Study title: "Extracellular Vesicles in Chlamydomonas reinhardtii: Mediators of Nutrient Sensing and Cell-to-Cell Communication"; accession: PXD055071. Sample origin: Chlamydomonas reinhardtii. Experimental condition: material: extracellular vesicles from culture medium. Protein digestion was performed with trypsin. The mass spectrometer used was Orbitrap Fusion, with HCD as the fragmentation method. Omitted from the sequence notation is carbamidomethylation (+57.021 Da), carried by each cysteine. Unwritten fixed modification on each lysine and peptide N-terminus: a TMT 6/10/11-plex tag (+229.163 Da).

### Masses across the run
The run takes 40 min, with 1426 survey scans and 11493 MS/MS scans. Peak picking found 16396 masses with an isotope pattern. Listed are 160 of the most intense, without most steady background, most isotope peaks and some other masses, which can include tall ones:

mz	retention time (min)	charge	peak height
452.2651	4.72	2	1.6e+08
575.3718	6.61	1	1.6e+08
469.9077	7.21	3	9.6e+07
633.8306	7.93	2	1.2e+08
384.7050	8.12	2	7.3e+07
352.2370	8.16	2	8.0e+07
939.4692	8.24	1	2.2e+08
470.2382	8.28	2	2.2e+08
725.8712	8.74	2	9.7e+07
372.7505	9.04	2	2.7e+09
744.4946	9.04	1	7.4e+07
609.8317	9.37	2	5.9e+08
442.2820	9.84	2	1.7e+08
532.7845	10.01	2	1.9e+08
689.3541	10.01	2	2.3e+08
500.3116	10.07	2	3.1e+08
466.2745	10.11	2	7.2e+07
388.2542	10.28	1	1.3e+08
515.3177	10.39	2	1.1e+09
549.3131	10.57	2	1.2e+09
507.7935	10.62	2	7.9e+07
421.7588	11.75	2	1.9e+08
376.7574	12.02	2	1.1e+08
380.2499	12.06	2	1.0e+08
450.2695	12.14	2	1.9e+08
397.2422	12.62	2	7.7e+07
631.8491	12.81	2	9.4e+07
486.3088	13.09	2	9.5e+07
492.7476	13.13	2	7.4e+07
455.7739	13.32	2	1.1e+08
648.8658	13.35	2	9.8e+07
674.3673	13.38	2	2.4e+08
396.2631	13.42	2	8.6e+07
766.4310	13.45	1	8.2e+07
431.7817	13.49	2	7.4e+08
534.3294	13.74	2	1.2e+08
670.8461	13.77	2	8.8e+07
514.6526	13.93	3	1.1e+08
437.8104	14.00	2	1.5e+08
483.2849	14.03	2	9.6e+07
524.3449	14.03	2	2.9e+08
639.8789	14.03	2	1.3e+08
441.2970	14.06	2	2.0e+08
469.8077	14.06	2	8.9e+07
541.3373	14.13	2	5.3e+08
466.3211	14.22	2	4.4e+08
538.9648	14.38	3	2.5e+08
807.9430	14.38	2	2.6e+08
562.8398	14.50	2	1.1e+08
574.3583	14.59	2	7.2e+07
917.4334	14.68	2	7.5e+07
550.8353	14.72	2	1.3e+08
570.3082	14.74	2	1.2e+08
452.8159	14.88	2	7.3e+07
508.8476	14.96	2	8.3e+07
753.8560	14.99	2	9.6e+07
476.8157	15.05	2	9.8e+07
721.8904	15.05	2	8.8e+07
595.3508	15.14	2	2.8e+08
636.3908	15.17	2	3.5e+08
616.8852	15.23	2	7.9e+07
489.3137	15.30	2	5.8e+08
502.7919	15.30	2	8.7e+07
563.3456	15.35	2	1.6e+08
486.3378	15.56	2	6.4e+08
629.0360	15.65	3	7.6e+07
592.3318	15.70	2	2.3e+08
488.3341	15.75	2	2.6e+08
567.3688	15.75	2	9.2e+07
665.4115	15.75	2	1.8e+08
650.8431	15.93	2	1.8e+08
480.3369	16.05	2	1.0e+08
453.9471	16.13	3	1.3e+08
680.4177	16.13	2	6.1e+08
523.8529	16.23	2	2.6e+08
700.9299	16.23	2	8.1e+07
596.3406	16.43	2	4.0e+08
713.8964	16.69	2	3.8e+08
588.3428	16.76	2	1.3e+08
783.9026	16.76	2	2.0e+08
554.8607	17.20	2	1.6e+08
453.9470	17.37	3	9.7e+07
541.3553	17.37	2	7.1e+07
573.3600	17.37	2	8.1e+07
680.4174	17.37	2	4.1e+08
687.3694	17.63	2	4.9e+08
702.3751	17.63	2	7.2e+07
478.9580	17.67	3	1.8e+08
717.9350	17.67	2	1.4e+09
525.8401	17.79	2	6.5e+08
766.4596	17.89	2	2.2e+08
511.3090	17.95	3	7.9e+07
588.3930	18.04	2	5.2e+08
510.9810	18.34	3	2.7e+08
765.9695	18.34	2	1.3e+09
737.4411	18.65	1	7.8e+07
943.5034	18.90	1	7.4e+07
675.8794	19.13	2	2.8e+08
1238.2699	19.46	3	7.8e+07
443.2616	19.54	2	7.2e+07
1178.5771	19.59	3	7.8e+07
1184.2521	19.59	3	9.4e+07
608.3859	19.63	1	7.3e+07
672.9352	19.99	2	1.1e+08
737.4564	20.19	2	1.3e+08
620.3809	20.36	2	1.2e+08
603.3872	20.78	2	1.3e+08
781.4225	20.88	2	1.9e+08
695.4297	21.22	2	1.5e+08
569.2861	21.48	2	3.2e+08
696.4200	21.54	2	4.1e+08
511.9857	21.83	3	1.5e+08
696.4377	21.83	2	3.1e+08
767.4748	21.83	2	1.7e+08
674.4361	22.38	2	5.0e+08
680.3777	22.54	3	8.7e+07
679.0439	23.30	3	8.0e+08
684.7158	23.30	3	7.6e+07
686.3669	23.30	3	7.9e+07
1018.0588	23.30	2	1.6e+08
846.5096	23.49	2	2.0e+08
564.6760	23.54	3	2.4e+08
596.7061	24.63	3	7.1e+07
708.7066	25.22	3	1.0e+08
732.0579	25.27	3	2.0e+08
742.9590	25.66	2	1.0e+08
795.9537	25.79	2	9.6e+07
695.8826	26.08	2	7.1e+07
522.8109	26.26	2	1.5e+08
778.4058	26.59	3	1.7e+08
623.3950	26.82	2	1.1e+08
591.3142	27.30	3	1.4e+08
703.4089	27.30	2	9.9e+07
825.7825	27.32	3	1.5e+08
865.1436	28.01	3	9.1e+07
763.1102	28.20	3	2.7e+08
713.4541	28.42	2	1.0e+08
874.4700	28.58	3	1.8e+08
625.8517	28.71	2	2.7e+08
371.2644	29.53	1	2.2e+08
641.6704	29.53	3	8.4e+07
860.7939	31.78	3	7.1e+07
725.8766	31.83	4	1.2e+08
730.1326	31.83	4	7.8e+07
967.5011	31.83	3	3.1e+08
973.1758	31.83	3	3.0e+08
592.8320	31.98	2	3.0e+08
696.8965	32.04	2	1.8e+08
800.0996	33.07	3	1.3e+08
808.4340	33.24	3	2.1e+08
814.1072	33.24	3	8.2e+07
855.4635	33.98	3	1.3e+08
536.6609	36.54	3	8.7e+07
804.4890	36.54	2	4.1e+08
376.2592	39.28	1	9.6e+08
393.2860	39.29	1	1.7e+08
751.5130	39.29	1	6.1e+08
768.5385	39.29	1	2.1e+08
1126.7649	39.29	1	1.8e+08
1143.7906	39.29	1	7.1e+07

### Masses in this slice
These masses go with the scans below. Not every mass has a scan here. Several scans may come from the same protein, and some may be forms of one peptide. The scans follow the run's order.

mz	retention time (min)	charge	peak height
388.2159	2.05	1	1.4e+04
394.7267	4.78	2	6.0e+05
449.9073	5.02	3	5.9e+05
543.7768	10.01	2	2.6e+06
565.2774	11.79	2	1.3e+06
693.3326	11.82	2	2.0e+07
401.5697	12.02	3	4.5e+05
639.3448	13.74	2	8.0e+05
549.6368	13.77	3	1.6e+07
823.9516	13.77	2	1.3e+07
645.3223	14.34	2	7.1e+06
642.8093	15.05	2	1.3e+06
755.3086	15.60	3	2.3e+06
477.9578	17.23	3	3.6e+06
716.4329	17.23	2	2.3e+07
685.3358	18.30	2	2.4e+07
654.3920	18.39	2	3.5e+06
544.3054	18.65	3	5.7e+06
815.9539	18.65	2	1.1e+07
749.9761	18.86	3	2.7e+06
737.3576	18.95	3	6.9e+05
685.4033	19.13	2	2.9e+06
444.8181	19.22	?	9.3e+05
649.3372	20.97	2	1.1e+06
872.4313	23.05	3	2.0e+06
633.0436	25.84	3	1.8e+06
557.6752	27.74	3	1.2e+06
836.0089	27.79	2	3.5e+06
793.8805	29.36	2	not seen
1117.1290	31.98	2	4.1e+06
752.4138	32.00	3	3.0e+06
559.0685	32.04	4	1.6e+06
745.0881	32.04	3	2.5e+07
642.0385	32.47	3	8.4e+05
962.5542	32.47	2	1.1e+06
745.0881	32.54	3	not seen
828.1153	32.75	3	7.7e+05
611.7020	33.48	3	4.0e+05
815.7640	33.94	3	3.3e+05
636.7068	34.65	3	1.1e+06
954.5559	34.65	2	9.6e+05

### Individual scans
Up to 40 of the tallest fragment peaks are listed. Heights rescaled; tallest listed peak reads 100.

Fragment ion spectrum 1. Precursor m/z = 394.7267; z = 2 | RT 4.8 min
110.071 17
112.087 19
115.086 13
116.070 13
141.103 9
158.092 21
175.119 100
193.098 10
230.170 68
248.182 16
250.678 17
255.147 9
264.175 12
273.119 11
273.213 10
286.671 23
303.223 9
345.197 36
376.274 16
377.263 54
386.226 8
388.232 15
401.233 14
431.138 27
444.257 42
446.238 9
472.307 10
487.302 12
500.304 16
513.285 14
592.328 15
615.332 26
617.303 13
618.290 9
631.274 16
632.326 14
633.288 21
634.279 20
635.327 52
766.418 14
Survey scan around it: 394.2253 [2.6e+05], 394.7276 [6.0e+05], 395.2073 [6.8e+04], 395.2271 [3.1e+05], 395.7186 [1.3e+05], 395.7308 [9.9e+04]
Proposed sequence: no peptide assigned

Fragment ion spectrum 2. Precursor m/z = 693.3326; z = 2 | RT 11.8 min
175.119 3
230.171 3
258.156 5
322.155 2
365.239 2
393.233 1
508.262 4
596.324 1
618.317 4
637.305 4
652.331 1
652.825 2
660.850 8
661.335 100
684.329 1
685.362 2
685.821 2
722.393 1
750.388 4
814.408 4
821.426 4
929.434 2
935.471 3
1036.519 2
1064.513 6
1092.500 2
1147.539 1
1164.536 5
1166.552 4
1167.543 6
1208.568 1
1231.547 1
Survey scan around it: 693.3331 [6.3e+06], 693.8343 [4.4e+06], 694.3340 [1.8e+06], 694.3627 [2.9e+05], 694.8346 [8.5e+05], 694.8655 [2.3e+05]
Proposed sequence: YDEIANEM(+15.99)R [very strong]
From: Elongation factor Tu, chloroplastic (CHLRE_12g498600v5, A0A2K3D3E1)
What each peak is:
ion	m/z
y1	175.119
cleaved tag	230.171
y2-CH4SO	258.156
y2	322.155
a1	365.239
b1	393.233
b2	508.262
b3	637.305
p-CH4SO++	661.335
p-H2O++	684.329
y6-CH4SO	685.362
a4	722.393
b4	750.388
y7-CH4SO	814.408
b5	821.426
y8-CH4SO	929.434
b6	935.471
a7	1036.519
b7	1064.513

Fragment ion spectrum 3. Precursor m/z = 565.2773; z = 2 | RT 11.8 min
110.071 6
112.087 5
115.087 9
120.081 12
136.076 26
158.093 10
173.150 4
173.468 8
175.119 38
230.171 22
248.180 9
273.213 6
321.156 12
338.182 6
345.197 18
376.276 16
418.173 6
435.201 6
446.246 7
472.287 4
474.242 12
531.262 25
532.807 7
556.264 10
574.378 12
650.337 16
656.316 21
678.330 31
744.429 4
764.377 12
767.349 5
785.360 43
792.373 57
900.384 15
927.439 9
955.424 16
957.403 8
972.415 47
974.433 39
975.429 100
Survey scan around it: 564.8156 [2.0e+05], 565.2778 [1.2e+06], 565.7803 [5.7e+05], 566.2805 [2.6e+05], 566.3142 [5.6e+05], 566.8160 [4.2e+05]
Proposed sequence: DEGFNYR [very strong]
From: Photosystem II stability/assembly factor (CHLRE_06g273700v5, A0A2K3DNI1)
What each peak is:
ion	m/z
R-NH3 immonium	112.087
F immonium	120.081
Y immonium	136.076
y1-NH3	158.093
y1	175.119
cleaved tag	230.171
y2-NH3	321.156
y2	338.182
b1	345.197
y3-NH3	435.201
a2	446.246
b2	474.242
b3	531.262
a4	650.337
y5	656.316
b4	678.330
a5	764.377
y6-H2O	767.349
y6	785.360
b5	792.373

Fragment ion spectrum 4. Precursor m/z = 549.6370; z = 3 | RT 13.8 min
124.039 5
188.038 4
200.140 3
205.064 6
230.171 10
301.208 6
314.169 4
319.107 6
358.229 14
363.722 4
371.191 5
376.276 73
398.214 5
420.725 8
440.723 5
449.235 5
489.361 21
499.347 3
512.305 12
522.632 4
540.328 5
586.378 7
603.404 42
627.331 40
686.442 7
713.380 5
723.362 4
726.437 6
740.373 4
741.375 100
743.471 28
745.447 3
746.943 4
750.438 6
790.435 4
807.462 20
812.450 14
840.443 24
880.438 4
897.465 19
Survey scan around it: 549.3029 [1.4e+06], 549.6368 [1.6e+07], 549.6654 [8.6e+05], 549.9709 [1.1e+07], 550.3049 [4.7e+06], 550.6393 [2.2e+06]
Proposed sequence: AGPGDNVGM(+15.99)NIK [very strong]
From: Elongation factor Tu, chloroplastic (CHLRE_12g498600v5, A0A2K3D3E1)
What each peak is:
ion	m/z
internal GM(+15.99)	205.064
cleaved tag	230.171
b1	301.208
internal GM(+15.99)N	319.107
b2	358.229
y1	376.276
y9+++	398.214
y2	489.361
b4	512.305
y3-NH3	586.378
y3	603.404
b5	627.331
y4-CH4SO	686.442
a6	713.380
b6-H2O	723.362
b6	741.375
y4	750.438
y5-NH3	790.435
y5	807.462
a7	812.450
b7	840.443
b8-NH3	880.438
b8	897.465

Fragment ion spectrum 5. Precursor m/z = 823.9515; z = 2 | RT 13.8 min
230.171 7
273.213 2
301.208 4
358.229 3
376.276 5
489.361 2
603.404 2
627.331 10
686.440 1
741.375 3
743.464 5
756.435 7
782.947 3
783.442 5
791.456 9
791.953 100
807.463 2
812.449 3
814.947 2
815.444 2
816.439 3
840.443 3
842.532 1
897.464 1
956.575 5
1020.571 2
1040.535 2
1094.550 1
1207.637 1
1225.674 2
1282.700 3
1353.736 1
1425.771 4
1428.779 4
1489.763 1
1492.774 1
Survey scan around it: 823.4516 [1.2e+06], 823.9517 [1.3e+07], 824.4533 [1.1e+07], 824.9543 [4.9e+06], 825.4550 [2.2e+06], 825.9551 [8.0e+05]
The same neutral mass as scan 4, in a different charge state and at about the same time. The peaks in common include that scan's b5, b6, b7, b8, y1, y2, y3 and y5.
Proposed sequence: AGPGDNVGM(+15.99)NIK [very strong]
From: Elongation factor Tu, chloroplastic (CHLRE_12g498600v5, A0A2K3D3E1)
What each peak is:
ion	m/z
cleaved tag	230.171
a1	273.213
b1	301.208
b2	358.229
y1	376.276
y2	489.361
y3	603.404
b5	627.331
y4-CH4SO	686.440
b6	741.375
y5-CH4SO	743.464
p-CH4SO++	791.953
y5	807.463
a7	812.449
p-H2O++	814.947
p-NH3++	815.444
b7	840.443
y6-CH4SO	842.532
b8	897.464
y7-CH4SO	956.575
y7	1020.571
b10-CH4SO	1094.550
b11-CH4SO	1207.637
y10-CH4SO	1225.674
y11-CH4SO	1282.700

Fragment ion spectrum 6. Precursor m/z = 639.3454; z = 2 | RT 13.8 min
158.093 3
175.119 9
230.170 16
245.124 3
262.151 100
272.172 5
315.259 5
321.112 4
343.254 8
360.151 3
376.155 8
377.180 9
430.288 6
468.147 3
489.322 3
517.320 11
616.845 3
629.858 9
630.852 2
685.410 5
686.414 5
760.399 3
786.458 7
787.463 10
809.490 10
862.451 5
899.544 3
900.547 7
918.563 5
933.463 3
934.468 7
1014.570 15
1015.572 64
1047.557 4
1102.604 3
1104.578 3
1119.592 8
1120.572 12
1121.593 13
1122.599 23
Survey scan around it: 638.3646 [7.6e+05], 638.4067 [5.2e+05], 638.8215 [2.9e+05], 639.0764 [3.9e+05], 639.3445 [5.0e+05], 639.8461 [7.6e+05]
Proposed sequence: ADFNQGLGAR [weak]; or LSGTGNGSAGAR picked at isotope +1 [very weak]
Another sequence also explains some of the peaks.
From: Sulfotransferase (CHLRE_01g028900v5, A0A2K3E6J6), if the peptide is right
What each peak is (first sequence):
ion	m/z
y1-NH3	158.093
y1	175.119
cleaved tag	230.170
y8	862.451

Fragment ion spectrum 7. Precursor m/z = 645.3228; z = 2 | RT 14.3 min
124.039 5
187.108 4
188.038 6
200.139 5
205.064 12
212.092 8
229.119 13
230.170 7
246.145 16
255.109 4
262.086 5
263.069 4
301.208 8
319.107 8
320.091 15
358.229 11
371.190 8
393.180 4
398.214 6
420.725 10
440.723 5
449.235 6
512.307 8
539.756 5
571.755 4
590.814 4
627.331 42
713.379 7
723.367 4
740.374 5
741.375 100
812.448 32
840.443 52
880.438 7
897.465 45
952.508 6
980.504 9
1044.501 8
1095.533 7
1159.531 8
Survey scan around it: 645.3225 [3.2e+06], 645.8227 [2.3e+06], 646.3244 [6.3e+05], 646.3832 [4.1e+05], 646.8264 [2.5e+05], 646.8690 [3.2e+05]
Compared with scan 5, this peptide measures about 357.26 Da lighter. The peaks in common include scan 5's b1, b2, b5, b6, b7 and b8. Moved by the same mass: that scan's y3 to 246.145 (y2 here).
Proposed sequence: AGPGDNVGM(+15.99)NI [very strong]
From: Elongation factor Tu, chloroplastic (CHLRE_12g498600v5, A0A2K3D3E1)
What each peak is:
ion	m/z
internal GM(+15.99)	205.064
y2-NH3	229.119
cleaved tag	230.170
y2	246.145
internal M(+15.99)N	262.086
b1	301.208
internal GM(+15.99)N	319.107
b2	358.229
y3	393.180
b4	512.307
b5	627.331
a6	713.379
b6-H2O	723.367
b6	741.375
a7	812.448
b7	840.443
b8-NH3	880.438
b8	897.465
b9-CH4SO	980.504
b9	1044.501

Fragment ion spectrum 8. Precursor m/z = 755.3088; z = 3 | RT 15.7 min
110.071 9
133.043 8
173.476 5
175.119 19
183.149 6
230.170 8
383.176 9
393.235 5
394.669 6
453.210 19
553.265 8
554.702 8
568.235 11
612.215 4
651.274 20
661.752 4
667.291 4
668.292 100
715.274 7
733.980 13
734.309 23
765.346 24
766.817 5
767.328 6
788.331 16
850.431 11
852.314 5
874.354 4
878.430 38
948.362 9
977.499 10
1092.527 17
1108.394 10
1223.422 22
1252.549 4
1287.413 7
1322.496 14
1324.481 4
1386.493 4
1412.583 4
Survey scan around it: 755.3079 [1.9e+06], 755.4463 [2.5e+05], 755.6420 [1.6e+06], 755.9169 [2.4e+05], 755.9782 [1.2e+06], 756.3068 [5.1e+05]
Proposed sequence: YCDPIVDCCHM(+15.99)DYDR [very strong]
From: Pherophorin domain-containing protein (CHLRE_03g1611502v5, A0A2K3DWF3)
What each peak is:
ion	m/z
H immonium	110.071
C(cam) immonium	133.043
y1	175.119
cleaved tag	230.170
b1	393.235
y3	453.210
b2	553.265
y4	568.235
y5-CH4SO	651.274
b3	668.292
y5	715.274
p-CH4SO+++	733.980
p-CH4SO+++ isotope	734.309
b4	765.346
y6-CH4SO	788.331
a5	850.431
b5	878.430
y7-CH4SO	948.362
b6	977.499
b7	1092.527
y8-CH4SO	1108.394
y9-CH4SO	1223.422
b8	1252.549
y9	1287.413
y10-CH4SO	1322.496
y10	1386.493
b9	1412.583

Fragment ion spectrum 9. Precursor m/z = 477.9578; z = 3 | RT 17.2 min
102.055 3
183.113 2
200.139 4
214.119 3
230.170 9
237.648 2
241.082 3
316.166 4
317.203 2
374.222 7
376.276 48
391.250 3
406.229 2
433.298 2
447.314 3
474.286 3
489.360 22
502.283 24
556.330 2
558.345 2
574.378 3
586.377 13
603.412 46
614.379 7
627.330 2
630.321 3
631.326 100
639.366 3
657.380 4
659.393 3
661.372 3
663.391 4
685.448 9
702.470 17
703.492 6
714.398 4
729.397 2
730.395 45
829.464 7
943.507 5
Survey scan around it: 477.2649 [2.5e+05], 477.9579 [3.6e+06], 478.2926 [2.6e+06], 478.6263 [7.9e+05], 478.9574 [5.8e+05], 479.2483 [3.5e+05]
Proposed sequence: SGQEVVNLK [very strong]
From: Elongation factor Tu, chloroplastic (CHLRE_12g498600v5, A0A2K3D3E1)
What each peak is:
ion	m/z
E immonium	102.055
internal VN	214.119
cleaved tag	230.170
b1	317.203
b2	374.222
y1	376.276
a3	474.286
y2	489.360
b3	502.283
y3-NH3	586.377
b4	631.326
y4-NH3	685.448
y4	702.470
b5	730.395
b6	829.464
b7	943.507

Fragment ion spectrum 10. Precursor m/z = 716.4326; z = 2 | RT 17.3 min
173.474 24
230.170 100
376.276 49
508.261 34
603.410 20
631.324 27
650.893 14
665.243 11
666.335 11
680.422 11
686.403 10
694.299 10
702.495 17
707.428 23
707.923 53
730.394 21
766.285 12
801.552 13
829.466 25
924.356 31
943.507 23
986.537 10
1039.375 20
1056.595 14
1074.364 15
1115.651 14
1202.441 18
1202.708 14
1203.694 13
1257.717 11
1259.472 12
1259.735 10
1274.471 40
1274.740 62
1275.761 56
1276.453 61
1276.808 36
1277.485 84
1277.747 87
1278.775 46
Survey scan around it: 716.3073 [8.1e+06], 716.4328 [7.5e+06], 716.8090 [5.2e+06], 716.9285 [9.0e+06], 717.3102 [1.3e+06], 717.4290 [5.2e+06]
Same neutral mass as scan 9, at another charge and at about the same time. Recurring here: scan 9's b4, b5, b6, b7 and y1.
Proposed sequence: SGQEVVNLK [very strong]
From: Elongation factor Tu, chloroplastic (CHLRE_12g498600v5, A0A2K3D3E1)
What each peak is:
ion	m/z
cleaved tag	230.170
y1	376.276
y3	603.410
b4	631.324
p-H2O++	707.428
p-NH3++	707.923
b5	730.394
y5	801.552
b6	829.466
b7	943.507
b8	1056.595
y8	1115.651

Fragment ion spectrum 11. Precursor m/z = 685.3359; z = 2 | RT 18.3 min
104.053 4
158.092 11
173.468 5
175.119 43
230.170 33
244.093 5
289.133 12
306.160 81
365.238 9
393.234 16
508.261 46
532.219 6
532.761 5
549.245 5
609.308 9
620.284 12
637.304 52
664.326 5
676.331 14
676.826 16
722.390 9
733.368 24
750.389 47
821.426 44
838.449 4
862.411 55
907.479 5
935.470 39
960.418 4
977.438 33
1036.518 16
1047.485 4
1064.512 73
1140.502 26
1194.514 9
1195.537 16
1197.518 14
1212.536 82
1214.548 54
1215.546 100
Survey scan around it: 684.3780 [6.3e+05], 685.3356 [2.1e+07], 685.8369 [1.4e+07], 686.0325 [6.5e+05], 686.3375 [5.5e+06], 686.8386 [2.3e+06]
Against scan 2, this peptide measures about 15.99 Da lighter. Recurring here: that scan's b1, b2, b3, b4, b5, b6, b7 and y1. Shifted by that mass: scan 2's y2 to 306.160.
Proposed sequence: YDEIANEMR [very strong]
From: Elongation factor Tu, chloroplastic (CHLRE_12g498600v5, A0A2K3D3E1)
What each peak is:
ion	m/z
M immonium	104.053
y1-NH3	158.092
y1	175.119
cleaved tag	230.170
internal NE	244.093
y2-NH3	289.133
y2	306.160
a1	365.238
b1	393.234
b2	508.261
y4-NH3	532.219
y4	549.245
a3	609.308
y5	620.284
b3	637.304
p-H2O++	676.331
p-NH3++	676.826
a4	722.390
y6	733.368
b4	750.389
b5	821.426
y7	862.411
a6	907.479
b6	935.470
y8-NH3	960.418
y8	977.438
a7	1036.518
b7-NH3	1047.485
b7	1064.512

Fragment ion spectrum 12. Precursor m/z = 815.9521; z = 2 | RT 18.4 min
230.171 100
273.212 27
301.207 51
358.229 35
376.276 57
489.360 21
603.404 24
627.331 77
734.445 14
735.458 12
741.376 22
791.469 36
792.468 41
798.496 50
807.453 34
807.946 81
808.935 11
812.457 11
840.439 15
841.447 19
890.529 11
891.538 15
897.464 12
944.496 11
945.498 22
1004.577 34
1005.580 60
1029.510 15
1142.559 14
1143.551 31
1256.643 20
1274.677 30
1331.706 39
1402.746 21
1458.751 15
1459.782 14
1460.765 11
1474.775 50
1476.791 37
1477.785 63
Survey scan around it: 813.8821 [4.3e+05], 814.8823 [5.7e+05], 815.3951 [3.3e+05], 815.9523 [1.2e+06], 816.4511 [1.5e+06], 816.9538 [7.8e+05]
Relative to scan 5, the neutral mass is about 16.00 Da lighter. Shared peaks include scan 5's b2, b5, b6, b7, b8, y1, y2 and y3. Shifted by that mass: that scan's y5 to 791.469, y7 to 1004.577.
Proposed sequence: AGPGDNVGMNIK [very strong]
From: Elongation factor Tu, chloroplastic (CHLRE_12g498600v5, A0A2K3D3E1)
What each peak is:
ion	m/z
cleaved tag	230.171
a1	273.212
b1	301.207
b2	358.229
y1	376.276
y2	489.360
y3	603.404
b5	627.331
y4	734.445
b6	741.376
y5	791.469
b7	840.439
y6	890.529
b8	897.464
y7	1004.577
b10	1142.559
y10-NH3	1256.643

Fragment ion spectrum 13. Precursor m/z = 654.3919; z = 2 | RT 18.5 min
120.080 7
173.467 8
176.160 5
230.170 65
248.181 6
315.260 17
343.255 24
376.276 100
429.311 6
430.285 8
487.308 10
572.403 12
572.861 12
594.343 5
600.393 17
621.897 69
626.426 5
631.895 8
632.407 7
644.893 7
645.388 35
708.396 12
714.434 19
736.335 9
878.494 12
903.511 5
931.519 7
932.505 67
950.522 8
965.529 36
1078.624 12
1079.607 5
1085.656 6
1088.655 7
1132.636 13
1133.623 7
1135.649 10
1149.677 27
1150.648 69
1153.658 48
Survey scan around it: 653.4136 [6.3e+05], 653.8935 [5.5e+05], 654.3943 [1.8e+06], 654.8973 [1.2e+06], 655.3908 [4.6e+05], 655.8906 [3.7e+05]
Proposed sequence: ISGINW(+31.99)K [strong]
From: Elongation factor Tu, chloroplastic (CHLRE_12g498600v5, A0A2K3D3E1)
What each peak is:
ion	m/z
cleaved tag	230.170
a1	315.260
b1	343.255
y1	376.276
b2	430.285
b3	487.308
y2	594.343
b4	600.393
p-H2O++	645.388
y3	708.396
b5	714.434
y5	878.494
b6	932.505
y6	965.529

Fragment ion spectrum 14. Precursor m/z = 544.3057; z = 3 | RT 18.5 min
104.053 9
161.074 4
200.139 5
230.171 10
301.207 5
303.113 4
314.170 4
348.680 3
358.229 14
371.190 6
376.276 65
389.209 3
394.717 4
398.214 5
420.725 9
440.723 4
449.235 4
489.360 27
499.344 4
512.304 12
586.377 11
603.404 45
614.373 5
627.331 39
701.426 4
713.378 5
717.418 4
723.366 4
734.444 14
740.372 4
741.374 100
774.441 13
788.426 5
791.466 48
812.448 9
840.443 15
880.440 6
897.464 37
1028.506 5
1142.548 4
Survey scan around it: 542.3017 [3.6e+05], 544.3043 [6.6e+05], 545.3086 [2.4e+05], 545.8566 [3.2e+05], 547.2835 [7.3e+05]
Same neutral mass as scan 12, at another charge and at about the same time. Recurring here: that scan's b7, b8, b10, y1, y2, y3, y4 and y5.
Proposed sequence: AGPGDNVGMNIK [very strong]
From: Elongation factor Tu, chloroplastic (CHLRE_12g498600v5, A0A2K3D3E1)
What each peak is:
ion	m/z
M immonium	104.053
cleaved tag	230.171
b1	301.207
internal GMN	303.113
b2	358.229
y1	376.276
y2	489.360
b4	512.304
y3-NH3	586.377
y3	603.404
b5	627.331
a6	713.378
y4-NH3	717.418
b6-H2O	723.366
y4	734.444
b6	741.374
y5-NH3	774.441
y5	791.466
a7	812.448
b7	840.443
b8-NH3	880.440
b8	897.464
b9	1028.506
b10	1142.548

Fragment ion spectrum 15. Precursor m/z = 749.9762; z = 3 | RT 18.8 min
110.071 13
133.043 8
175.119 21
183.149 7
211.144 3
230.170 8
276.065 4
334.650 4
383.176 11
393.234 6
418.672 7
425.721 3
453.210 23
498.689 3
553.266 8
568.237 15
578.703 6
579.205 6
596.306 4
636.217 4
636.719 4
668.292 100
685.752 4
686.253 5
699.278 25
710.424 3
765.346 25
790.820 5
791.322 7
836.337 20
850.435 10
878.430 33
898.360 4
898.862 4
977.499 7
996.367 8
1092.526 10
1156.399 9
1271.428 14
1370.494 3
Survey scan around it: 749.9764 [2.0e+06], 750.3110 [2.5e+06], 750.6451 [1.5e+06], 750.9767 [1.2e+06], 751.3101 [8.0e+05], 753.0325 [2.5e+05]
Relative to scan 8, the neutral mass is about 16.00 Da lighter. The peaks in common include that scan's b3, b4, b5, b6, b7, y1, y3 and y4. Moved by the same mass: that scan's y5 to 699.278, y9 to 1271.428, y10 to 1370.494.
Proposed sequence: YCDPIVDCCHMDYDR [very strong]
From: Pherophorin domain-containing protein (CHLRE_03g1611502v5, A0A2K3DWF3)
What each peak is:
ion	m/z
H immonium	110.071
C(cam) immonium	133.043
y1	175.119
internal PI-CO	183.149
internal PI	211.144
cleaved tag	230.170
internal CD	276.065
b1	393.234
y6++	418.672
y3	453.210
y7++	498.689
b2	553.266
y4	568.237
y8++	578.703
y8++ isotope	579.205
y9++	636.217
y9++ isotope	636.719
b3	668.292
y10++	685.752
y10++ isotope	686.253
y5	699.278
b4	765.346
y12++	790.820
y12++ isotope	791.322
y6	836.337
a5	850.435
b5	878.430
b12++	898.360
b12++ isotope	898.862
b6	977.499
y7	996.367
b7	1092.526
y8	1156.399
y9	1271.428
y10	1370.494

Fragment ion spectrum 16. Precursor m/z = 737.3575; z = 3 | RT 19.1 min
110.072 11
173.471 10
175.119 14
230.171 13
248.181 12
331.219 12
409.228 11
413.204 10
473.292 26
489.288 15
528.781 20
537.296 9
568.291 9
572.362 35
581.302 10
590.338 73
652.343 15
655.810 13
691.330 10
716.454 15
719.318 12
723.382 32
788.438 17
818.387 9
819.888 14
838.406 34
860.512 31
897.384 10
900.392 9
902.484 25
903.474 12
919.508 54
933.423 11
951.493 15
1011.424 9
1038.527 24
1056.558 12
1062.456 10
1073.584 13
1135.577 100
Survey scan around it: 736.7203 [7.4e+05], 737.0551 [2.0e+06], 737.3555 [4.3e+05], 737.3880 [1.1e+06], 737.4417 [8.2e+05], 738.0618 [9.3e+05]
Proposed sequence: N(+0.98)CVDVDECQPGAILPHR [moderate]
From: EGF-like domain-containing protein (CHLRE_12g489300v5, A0A2K3D287), if the peptide is right
What each peak is:
ion	m/z
H immonium	110.072
y1	175.119
cleaved tag	230.171
y3	409.228
a4	691.330
b4	719.318
b5	818.387
y8	860.512
b6	933.423
b7	1062.456

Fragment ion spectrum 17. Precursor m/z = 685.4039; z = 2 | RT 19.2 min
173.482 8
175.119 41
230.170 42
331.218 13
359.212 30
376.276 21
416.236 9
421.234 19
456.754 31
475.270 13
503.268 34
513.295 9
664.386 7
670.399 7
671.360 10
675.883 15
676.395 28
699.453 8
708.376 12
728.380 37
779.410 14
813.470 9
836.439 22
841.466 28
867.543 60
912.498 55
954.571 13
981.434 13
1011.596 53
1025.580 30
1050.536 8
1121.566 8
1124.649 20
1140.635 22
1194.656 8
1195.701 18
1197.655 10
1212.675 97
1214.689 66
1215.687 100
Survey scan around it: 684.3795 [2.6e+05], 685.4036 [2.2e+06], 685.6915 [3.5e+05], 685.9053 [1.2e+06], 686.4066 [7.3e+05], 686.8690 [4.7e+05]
Proposed sequence: EGSPAGIAIVAR [very strong]
From: Lipid-binding serum glycoprotein C-terminal domain-containing protein (CHLRE_06g278122v5, A0A2K3DNW6)
What each peak is:
ion	m/z
y1	175.119
cleaved tag	230.170
a1	331.218
b1	359.212
b2	416.236
a3	475.270
b3	503.268
b5	671.360
p-H2O++	676.395
y7	699.453
b6	728.380
a7	813.470
b7	841.466
y9	867.543
b8	912.498
y10	954.571
y11	1011.596
b9	1025.580
b10	1124.649
b11	1195.701

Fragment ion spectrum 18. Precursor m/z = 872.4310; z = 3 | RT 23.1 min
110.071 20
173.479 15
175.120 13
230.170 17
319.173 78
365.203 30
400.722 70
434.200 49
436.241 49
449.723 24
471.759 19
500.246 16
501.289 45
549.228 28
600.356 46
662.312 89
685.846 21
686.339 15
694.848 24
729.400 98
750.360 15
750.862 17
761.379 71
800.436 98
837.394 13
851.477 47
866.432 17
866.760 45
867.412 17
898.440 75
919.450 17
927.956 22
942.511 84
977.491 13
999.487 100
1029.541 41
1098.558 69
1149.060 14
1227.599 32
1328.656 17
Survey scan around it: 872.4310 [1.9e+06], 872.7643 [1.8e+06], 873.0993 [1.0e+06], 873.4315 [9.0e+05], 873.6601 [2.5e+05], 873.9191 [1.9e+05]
Proposed sequence: AAEVEAAASSGNTEVTHVLDDGSR [very strong]
From: ABC transporter domain-containing protein (CHLRE_14g613950v5, A0A2K3CXF5)
What each peak is:
ion	m/z
H immonium	110.071
y1	175.120
cleaved tag	230.170
y3	319.173
y4	434.200
y8++	449.723
y9++	500.246
b3	501.289
y5	549.228
b4	600.356
y6	662.312
b5	729.400
y14++	750.360
y14++ isotope	750.862
y7	761.379
b6	800.436
y16++	837.394
p-H2O+++	866.432
p-NH3+++	866.760
y8	898.440
b17-NH3++	919.450
b17++	927.956
b8	942.511
b18++	977.491
y9	999.487
b9	1029.541
y10	1098.558
b21++	1149.060
y11	1227.599
y12	1328.656

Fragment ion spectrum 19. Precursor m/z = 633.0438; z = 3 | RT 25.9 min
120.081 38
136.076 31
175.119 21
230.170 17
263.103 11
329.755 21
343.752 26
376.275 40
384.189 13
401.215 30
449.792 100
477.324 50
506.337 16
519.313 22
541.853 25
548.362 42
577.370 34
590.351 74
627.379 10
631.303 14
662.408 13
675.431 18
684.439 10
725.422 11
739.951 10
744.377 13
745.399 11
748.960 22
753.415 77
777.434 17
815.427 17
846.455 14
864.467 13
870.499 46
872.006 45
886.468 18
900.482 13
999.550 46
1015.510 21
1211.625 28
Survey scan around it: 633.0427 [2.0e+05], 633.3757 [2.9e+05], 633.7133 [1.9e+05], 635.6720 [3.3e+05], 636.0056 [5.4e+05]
Proposed sequence: KVPDLAALTEPER [very strong]
From: Uncharacterized protein (CHLRE_16g659850v5, A0A2K3CTG0)
What each peak is:
ion	m/z
y1	175.119
cleaved tag	230.170
b2++	343.752
y3-NH3	384.189
y3	401.215
b4++	449.792
b5++	506.337
b6++	541.853
b7++	577.370
y5	631.303
b9-H2O++	675.431
b9++	684.439
b10-H2O++	739.951
b10++	748.960
y7	815.427
y8	886.468
y9	999.550
y11	1211.625

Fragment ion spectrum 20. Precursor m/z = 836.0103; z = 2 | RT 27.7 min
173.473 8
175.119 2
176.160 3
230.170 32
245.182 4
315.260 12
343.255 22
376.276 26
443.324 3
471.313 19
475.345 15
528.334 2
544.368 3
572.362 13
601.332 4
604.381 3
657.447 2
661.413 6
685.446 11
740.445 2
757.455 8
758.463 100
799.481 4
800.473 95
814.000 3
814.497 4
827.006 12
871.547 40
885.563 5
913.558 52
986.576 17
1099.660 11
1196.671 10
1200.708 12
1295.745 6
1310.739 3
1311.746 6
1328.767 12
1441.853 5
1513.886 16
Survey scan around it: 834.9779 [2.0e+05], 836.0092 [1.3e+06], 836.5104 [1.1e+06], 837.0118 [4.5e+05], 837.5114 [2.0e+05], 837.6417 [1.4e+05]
Proposed sequence: IQTLDIPGEVK [very strong]
From: Elongation factor Tu, chloroplastic (CHLRE_12g498600v5, A0A2K3D3E1)
What each peak is:
ion	m/z
cleaved tag	230.170
a1	315.260
b1	343.255
y1	376.276
a2	443.324
b2	471.313
y2	475.345
a3	544.368
b3	572.362
a4	657.447
y4	661.413
b4	685.446
y5-H2O	740.445
y5	758.463
b5	800.473
p-H2O++	827.006
y6	871.547
a6	885.563
b6	913.558
y7	986.576
y8	1099.660
b9	1196.671
y9	1200.708
b10	1295.745
y10-NH3	1311.746
y10	1328.767

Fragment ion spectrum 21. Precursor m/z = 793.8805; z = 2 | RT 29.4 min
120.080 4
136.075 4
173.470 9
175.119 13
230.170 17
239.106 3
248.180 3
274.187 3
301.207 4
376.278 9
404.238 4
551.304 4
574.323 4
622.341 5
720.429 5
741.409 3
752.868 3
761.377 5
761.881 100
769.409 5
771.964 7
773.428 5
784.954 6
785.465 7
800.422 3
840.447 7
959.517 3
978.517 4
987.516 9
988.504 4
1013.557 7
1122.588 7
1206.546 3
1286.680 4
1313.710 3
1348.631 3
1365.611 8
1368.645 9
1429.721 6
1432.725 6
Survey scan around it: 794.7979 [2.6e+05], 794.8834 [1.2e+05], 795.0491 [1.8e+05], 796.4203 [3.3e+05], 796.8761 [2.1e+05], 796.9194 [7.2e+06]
Proposed sequence: SSFAFAFYM(+15.99)DR [very strong]
From: Elongation factor Tu, chloroplastic (CHLRE_12g498600v5, A0A2K3D3E1)
What each peak is:
ion	m/z
F immonium	120.080
Y immonium	136.075
y1	175.119
cleaved tag	230.170
b2	404.238
b3	551.304
b4	622.341
p-CH4SO++	761.881
b5	769.409
b6	840.447
a7	959.517
b7	987.516

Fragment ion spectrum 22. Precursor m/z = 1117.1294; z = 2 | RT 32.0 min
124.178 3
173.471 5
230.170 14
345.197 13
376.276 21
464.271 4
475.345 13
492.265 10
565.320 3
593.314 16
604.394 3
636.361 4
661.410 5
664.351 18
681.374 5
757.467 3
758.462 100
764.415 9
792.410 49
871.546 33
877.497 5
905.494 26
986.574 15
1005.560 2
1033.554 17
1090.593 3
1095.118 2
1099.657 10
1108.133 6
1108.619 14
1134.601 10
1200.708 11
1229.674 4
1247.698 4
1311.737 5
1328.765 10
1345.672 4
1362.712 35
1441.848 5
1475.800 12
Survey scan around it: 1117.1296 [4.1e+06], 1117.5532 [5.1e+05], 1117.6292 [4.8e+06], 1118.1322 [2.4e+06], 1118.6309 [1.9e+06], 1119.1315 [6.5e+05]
Compared with scan 20, this peptide measures about 562.24 Da heavier. The peaks in common include scan 20's y2, y4, y5, y6, y7, y8, y9 and y10. Moved by the same mass: that scan's b1 to 905.494 (b6 here), b2 to 1033.554 (b7 here), b3 to 1134.601 (b8 here), b5 to 1362.712 (b10 here), b6 to 1475.800 (b11 here).
Proposed sequence: DFTAQIQTLDIPGEVK [very strong]
From: Elongation factor Tu, chloroplastic (CHLRE_12g498600v5, A0A2K3D3E1)
What each peak is:
ion	m/z
cleaved tag	230.170
b1	345.197
y1	376.276
a2	464.271
y2	475.345
b2	492.265
a3	565.320
b3	593.314
a4	636.361
y4	661.410
b4	664.351
y5	758.462
a5	764.415
b5	792.410
y6	871.546
a6	877.497
b6	905.494
y7	986.574
a7	1005.560
b7	1033.554
y8	1099.657
p-H2O++	1108.133
p-NH3++	1108.619
b8	1134.601
y9	1200.708
b9-H2O	1229.674
y10-NH3	1311.737
y10	1328.765
b10	1362.712
y11	1441.848
b11	1475.800

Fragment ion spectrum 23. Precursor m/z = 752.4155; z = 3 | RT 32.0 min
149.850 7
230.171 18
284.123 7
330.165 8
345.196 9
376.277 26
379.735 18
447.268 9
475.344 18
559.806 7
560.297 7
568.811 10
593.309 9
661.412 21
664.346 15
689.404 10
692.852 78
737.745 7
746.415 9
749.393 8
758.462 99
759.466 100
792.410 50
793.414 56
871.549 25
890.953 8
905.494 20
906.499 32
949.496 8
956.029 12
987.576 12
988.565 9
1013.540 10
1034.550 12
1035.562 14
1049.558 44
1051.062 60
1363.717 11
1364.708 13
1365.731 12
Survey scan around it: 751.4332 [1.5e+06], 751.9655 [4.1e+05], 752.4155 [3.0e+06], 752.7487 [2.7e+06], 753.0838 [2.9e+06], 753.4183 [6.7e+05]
Relative to scan 22, the neutral mass is about 21.98 Da heavier. The peaks in common include that scan's b4, b5, b6, y1, y2, y4, y5 and y6.
Proposed sequence: DFTAQIQTLDIPGEVK with a sodium ion in place of a proton (+21.982 Da) (unlocalised) [strong]
From: Elongation factor Tu, chloroplastic (CHLRE_12g498600v5, A0A2K3D3E1)
What each peak is:
ion	m/z
cleaved tag	230.171
internal PGE	284.123
b1	345.196
y1	376.277
y5++	379.735
y2	475.344
b3	593.309
y4	661.412
b4	664.346
p-H2O+++	746.415
y5	758.462
b5	792.410
y6	871.549
b6	905.494
y15++	956.029

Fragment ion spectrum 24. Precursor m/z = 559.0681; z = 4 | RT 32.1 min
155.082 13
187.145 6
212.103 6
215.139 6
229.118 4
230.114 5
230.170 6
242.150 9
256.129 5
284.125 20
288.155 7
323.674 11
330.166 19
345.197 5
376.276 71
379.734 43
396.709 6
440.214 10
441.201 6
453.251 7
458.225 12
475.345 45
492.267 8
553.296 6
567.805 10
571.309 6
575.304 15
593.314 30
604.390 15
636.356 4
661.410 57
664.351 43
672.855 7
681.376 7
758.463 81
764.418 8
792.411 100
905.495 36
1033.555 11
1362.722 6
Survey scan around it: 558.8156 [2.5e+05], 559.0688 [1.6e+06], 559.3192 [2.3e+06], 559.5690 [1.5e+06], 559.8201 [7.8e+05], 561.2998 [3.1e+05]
Same neutral mass as scan 22, at another charge and at about the same time. The peaks in common include that scan's b5, b6, b7, b10, y1, y2, y4 and y5.
Proposed sequence: DFTAQIQTLDIPGEVK [very strong]
From: Elongation factor Tu, chloroplastic (CHLRE_12g498600v5, A0A2K3D3E1)
What each peak is:
ion	m/z
internal PG	155.082
internal TL-CO	187.145
internal QT-H2O	212.103
internal TL	215.139
internal LD	229.118
internal QT	230.114
cleaved tag	230.170
internal QI	242.150
internal PGE	284.125
internal TLD	330.166
b1	345.197
y1	376.276
y5++	379.734
internal QTLD	458.225
y2	475.345
b2	492.267
b3-H2O	575.304
b3	593.314
y3	604.390
a4	636.356
y4	661.410
b4	664.351
y5	758.463
a5	764.418
b5	792.411
b6	905.495
b7	1033.555
b10	1362.722

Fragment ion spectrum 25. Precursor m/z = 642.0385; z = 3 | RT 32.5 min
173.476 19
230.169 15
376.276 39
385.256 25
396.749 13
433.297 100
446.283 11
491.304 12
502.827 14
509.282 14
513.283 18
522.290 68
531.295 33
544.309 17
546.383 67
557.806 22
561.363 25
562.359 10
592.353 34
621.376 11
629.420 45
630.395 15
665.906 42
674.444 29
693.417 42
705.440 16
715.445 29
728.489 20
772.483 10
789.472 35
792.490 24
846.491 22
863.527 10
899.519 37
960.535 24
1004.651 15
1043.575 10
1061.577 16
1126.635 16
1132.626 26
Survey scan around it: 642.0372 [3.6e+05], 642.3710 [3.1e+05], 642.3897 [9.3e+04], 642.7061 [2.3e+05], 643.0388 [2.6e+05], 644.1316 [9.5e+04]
Proposed sequence: IAFLDGNTAVM(+15.99)LGK [very strong]
From: Elongation factor Tu, chloroplastic (CHLRE_12g498600v5, A0A2K3D3E1)
What each peak is:
ion	m/z
cleaved tag	230.169
y1	376.276
y5++	396.749
y2	433.297
y8-NH3++	531.295
y3	546.383
b3	561.363
y4-CH4SO	629.420
b4	674.444
y4	693.417
y5-CH4SO	728.489
b5	789.472
y5	792.490
b6	846.491
y6	863.527
b7	960.535
b8-H2O	1043.575
b8	1061.577
b9	1132.626

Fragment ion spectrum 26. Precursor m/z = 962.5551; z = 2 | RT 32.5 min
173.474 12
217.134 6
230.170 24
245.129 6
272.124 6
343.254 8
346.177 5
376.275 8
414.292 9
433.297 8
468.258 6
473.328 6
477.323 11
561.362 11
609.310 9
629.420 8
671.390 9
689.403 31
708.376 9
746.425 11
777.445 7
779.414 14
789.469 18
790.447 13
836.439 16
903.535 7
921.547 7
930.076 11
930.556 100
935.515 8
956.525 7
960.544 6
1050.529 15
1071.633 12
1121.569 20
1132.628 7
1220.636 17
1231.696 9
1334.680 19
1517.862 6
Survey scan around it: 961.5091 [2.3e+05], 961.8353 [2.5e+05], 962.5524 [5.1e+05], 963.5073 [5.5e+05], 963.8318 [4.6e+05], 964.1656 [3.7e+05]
The same neutral mass as scan 25, in a different charge state and at about the same time. Recurring here: that scan's b3, b5, b7, b9, y1 and y2.
Proposed sequence: IAFLDGNTAVM(+15.99)LGK [very strong]
From: Elongation factor Tu, chloroplastic (CHLRE_12g498600v5, A0A2K3D3E1)
What each peak is:
ion	m/z
cleaved tag	230.170
b1	343.254
y1	376.275
b2	414.292
y2	433.297
b3	561.362
y4-CH4SO	629.420
b5	789.469
p-CH4SO++	930.556
b7	960.544
y9-CH4SO	1071.633
b9	1132.628
b10	1231.696
y13-CH4SO	1517.862

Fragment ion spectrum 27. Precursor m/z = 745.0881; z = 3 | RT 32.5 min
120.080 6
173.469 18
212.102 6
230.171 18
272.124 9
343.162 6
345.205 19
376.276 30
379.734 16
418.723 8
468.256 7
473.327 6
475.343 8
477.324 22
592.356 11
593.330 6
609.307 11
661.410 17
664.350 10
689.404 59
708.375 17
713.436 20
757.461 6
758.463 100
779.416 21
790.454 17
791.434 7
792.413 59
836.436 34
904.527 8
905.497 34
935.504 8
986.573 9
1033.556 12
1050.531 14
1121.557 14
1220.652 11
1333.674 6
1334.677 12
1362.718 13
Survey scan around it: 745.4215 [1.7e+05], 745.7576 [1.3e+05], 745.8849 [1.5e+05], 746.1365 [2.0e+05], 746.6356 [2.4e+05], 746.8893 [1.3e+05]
Same neutral mass as scan 24, in a different charge state and at about the same time. Recurring here: scan 24's b6, b7, b10, y1, y2, y4, y5 and y5++.
Proposed sequence: DFTAQIQTLDIPGEVK [very strong]
From: Elongation factor Tu, chloroplastic (CHLRE_12g498600v5, A0A2K3D3E1)
What each peak is:
ion	m/z
F immonium	120.080
cleaved tag	230.171
y1	376.276
y5++	379.734
y2	475.343
y4	661.410
b4	664.350
y5	758.463
b5	792.413
b6	905.497
y7	986.573
b7	1033.556
b10	1362.718

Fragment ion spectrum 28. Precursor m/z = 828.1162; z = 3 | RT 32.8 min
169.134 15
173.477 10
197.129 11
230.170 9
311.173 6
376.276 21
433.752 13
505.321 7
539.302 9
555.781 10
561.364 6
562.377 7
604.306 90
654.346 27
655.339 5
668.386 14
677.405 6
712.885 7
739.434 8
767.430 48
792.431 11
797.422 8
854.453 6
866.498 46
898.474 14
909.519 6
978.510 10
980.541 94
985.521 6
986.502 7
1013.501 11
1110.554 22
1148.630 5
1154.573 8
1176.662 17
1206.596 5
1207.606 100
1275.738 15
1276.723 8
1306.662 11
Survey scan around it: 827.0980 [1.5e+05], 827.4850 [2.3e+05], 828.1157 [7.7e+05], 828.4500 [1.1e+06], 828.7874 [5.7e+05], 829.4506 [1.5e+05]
Proposed sequence: FYNLVNPVVPPDTEYEK [very strong]
From: EF-hand domain-containing protein (CHLRE_01g040850v5, A0A2K3E7D7)
What each peak is:
ion	m/z
internal PV-CO	169.134
internal PV	197.129
cleaved tag	230.170
internal VNP	311.173
y1	376.276
y2	505.321
y7++	555.781
y8++	604.306
b3	654.346
y3	668.386
a4	739.434
b4	767.430
y4	797.422
b5	866.498
y5	898.474
b6	980.541
y6	1013.501
y7	1110.554
b8	1176.662
y8	1207.606
b9	1275.738

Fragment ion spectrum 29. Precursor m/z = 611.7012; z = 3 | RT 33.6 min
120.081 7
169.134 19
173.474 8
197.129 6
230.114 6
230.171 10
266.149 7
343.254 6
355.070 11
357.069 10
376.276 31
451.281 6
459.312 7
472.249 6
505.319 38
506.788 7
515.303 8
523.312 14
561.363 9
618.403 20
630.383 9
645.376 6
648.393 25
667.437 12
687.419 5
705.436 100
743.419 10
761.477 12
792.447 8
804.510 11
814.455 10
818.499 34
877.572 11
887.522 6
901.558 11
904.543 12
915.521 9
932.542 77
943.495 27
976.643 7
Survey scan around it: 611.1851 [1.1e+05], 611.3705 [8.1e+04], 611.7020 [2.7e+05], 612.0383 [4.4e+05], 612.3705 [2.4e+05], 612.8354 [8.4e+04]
Proposed sequence: LFASLGNPVSLEK [very strong]
From: EF-Hand domain-containing thioredoxin (CHLREDRAFT_205510, A0ABF7PHG1)
What each peak is:
ion	m/z
F immonium	120.081
internal PV-CO	169.134
internal PV	197.129
cleaved tag	230.171
b1	343.254
y1	376.276
y6++	451.281
y2	505.319
b3	561.363
y3	618.403
b4-H2O	630.383
b4	648.393
y4-H2O	687.419
y4	705.436
b5	761.477
y5	804.510
b6	818.499
y6	901.558
a7	904.543
b7-NH3	915.521
b7	932.542

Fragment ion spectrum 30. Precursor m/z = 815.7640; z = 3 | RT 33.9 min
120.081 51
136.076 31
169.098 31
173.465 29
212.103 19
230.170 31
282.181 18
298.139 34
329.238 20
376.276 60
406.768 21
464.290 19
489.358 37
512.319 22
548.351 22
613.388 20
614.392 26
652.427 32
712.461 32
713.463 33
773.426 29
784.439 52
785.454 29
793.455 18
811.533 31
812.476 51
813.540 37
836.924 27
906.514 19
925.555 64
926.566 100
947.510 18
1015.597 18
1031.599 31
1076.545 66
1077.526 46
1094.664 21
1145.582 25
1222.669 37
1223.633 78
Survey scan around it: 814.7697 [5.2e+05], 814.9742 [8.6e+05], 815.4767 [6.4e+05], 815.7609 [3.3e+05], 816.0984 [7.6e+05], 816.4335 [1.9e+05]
Proposed sequence: VEPATGYEFPAELCYLK [very strong]
From: Chalcone-flavonone isomerase family protein (CHLRE_01g007600v5, A0A2K3E5A4)
What each peak is:
ion	m/z
F immonium	120.081
Y immonium	136.076
cleaved tag	230.170
internal EPA	298.139
b1	329.238
y1	376.276
y2	489.358
y3	652.427
b6	784.439
b7	947.510
b8	1076.545
y8	1222.669
b9	1223.633

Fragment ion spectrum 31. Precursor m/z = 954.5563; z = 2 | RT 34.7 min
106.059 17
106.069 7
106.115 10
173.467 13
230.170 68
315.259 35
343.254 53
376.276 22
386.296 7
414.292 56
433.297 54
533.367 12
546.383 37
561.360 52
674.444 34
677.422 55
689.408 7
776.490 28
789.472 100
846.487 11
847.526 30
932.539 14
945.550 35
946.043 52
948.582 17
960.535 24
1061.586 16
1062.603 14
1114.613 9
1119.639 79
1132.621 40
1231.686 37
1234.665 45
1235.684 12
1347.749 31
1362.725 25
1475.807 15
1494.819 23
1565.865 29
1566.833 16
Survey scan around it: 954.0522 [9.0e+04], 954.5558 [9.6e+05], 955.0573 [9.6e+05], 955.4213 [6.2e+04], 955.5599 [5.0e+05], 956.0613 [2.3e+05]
Relative to scan 25, the neutral mass is about 16.00 Da lighter. Recurring here: that scan's b5, b6, b7, b8, b9, y1, y2 and y3. Shifted by that mass: scan 25's y4 to 677.422, y5 to 776.490, y6 to 847.526.
Proposed sequence: IAFLDGNTAVMLGK [very strong]
From: Elongation factor Tu, chloroplastic (CHLRE_12g498600v5, A0A2K3D3E1)
What each peak is:
ion	m/z
cleaved tag	230.170
a1	315.259
b1	343.254
y1	376.276
a2	386.296
b2	414.292
y2	433.297
a3	533.367
y3	546.383
b3	561.360
b4	674.444
y4	677.422
y5	776.490
b5	789.472
b6	846.487
y6	847.526
a7	932.539
p-H2O++	945.550
p-NH3++	946.043
y7	948.582
b7	960.535
b8	1061.586
b9-H2O	1114.613
y9	1119.639
b9	1132.621
b10	1231.686
y10	1234.665
y11	1347.749
b11	1362.725
b12	1475.807
y12	1494.819
y13	1565.865

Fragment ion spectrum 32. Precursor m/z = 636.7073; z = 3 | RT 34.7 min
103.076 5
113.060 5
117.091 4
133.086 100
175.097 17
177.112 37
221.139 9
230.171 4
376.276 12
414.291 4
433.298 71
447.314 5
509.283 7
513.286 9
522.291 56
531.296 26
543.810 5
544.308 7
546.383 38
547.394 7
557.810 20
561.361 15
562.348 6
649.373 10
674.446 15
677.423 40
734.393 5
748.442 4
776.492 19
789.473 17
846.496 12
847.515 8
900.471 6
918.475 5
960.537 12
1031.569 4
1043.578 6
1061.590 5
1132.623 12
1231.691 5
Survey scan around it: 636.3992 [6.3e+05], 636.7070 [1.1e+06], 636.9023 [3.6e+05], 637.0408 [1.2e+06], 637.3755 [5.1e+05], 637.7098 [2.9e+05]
The same neutral mass as scan 31, at another charge and at about the same time. Shared peaks include scan 31's b8, b9, b10, y1, y2, y3, y4 and y5.
Proposed sequence: IAFLDGNTAVMLGK [very strong]
From: Elongation factor Tu, chloroplastic (CHLRE_12g498600v5, A0A2K3D3E1)
What each peak is:
ion	m/z
cleaved tag	230.171
y1	376.276
b2	414.291
y2	433.298
y3	546.383
b3	561.361
b4	674.446
y4	677.423
y5	776.492
b5	789.473
b6	846.496
b7	960.537
b8-H2O	1043.578
b8	1061.590
b9	1132.623
b10	1231.691

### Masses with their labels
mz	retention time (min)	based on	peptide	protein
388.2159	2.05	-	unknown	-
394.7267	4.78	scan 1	unknown	-
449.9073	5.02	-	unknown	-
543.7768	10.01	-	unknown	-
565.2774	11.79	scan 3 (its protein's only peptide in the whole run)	DEGFNYR	Photosystem II stability/assembly factor (A0A2K3DNI1) (rests on one peptide)
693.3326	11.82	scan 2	YDEIANEM(+15.99)R	Elongation factor Tu, chloroplastic (A0A2K3D3E1)
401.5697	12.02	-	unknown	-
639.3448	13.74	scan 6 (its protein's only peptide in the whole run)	ADFNQGLGAR (uncertain)	Sulfotransferase (A0A2K3E6J6), if the peptide is right (rests on one peptide)
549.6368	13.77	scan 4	AGPGDNVGM(+15.99)NIK	Elongation factor Tu, chloroplastic (A0A2K3D3E1)
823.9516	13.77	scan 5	AGPGDNVGM(+15.99)NIK	Elongation factor Tu, chloroplastic (A0A2K3D3E1)
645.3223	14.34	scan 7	AGPGDNVGM(+15.99)NI	Elongation factor Tu, chloroplastic (A0A2K3D3E1)
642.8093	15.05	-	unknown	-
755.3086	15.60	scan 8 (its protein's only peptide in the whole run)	YCDPIVDCCHM(+15.99)DYDR	Pherophorin domain-containing protein (A0A2K3DWF3) (rests on one peptide)
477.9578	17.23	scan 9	SGQEVVNLK	Elongation factor Tu, chloroplastic (A0A2K3D3E1)
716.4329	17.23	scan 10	SGQEVVNLK	Elongation factor Tu, chloroplastic (A0A2K3D3E1)
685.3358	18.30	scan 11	YDEIANEMR	Elongation factor Tu, chloroplastic (A0A2K3D3E1)
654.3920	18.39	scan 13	ISGINW(+31.99)K	Elongation factor Tu, chloroplastic (A0A2K3D3E1)
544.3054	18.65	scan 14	AGPGDNVGMNIK	Elongation factor Tu, chloroplastic (A0A2K3D3E1)
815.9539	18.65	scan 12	AGPGDNVGMNIK	Elongation factor Tu, chloroplastic (A0A2K3D3E1)
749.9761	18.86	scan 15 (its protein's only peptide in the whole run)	YCDPIVDCCHMDYDR	Pherophorin domain-containing protein (A0A2K3DWF3) (rests on one peptide)
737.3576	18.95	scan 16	N(+0.98)CVDVDECQPGAILPHR (uncertain)	EGF-like domain-containing protein (A0A2K3D287), if the peptide is right
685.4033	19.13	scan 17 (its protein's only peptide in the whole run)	EGSPAGIAIVAR	Lipid-binding serum glycoprotein C-terminal domain-containing protein (A0A2K3DNW6) (rests on one peptide)
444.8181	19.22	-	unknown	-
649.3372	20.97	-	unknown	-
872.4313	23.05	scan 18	AAEVEAAASSGNTEVTHVLDDGSR	ABC transporter domain-containing protein (A0A2K3CXF5)
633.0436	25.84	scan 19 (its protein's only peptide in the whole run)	KVPDLAALTEPER	Uncharacterized protein (A0A2K3CTG0) (rests on one peptide)
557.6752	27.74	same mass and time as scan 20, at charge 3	IQTLDIPGEVK	Elongation factor Tu, chloroplastic (A0A2K3D3E1)
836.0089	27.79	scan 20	IQTLDIPGEVK	Elongation factor Tu, chloroplastic (A0A2K3D3E1)
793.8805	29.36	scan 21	SSFAFAFYM(+15.99)DR	Elongation factor Tu, chloroplastic (A0A2K3D3E1)
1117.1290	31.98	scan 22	DFTAQIQTLDIPGEVK	Elongation factor Tu, chloroplastic (A0A2K3D3E1)
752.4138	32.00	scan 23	DFTAQIQTLDIPGEVK, carrying a sodium ion in place of a proton (+21.982 Da) at an undetermined site	Elongation factor Tu, chloroplastic (A0A2K3D3E1)
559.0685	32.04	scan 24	DFTAQIQTLDIPGEVK	Elongation factor Tu, chloroplastic (A0A2K3D3E1)
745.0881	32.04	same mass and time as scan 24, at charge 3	DFTAQIQTLDIPGEVK	Elongation factor Tu, chloroplastic (A0A2K3D3E1)
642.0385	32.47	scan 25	IAFLDGNTAVM(+15.99)LGK	Elongation factor Tu, chloroplastic (A0A2K3D3E1)
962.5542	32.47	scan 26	IAFLDGNTAVM(+15.99)LGK	Elongation factor Tu, chloroplastic (A0A2K3D3E1)
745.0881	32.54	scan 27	DFTAQIQTLDIPGEVK	Elongation factor Tu, chloroplastic (A0A2K3D3E1)
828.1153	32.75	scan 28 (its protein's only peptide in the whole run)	FYNLVNPVVPPDTEYEK	EF-hand domain-containing protein (A0A2K3E7D7) (rests on one peptide)
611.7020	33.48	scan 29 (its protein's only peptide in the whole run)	LFASLGNPVSLEK	EF-Hand domain-containing thioredoxin (A0ABF7PHG1) (rests on one peptide)
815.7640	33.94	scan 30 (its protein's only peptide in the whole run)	VEPATGYEFPAELCYLK	Chalcone-flavonone isomerase family protein (A0A2K3E5A4) (rests on one peptide)
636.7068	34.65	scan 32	IAFLDGNTAVMLGK	Elongation factor Tu, chloroplastic (A0A2K3D3E1)
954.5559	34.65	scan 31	IAFLDGNTAVMLGK	Elongation factor Tu, chloroplastic (A0A2K3D3E1)

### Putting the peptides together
- Scans 2, 4, 5, 7, 9, 10, 11, 12, 13, 14, 20, 21, 22, 23, 24, 25, 26, 27, 31 and 32: 9 peptides of Elongation factor Tu, chloroplastic (CHLRE_12g498600v5, A0A2K3D3E1). These scans cover residues 91-101, 213-221, 262-270, 359-370, 397-412, 430-436 and 482-495 of its 502 residues.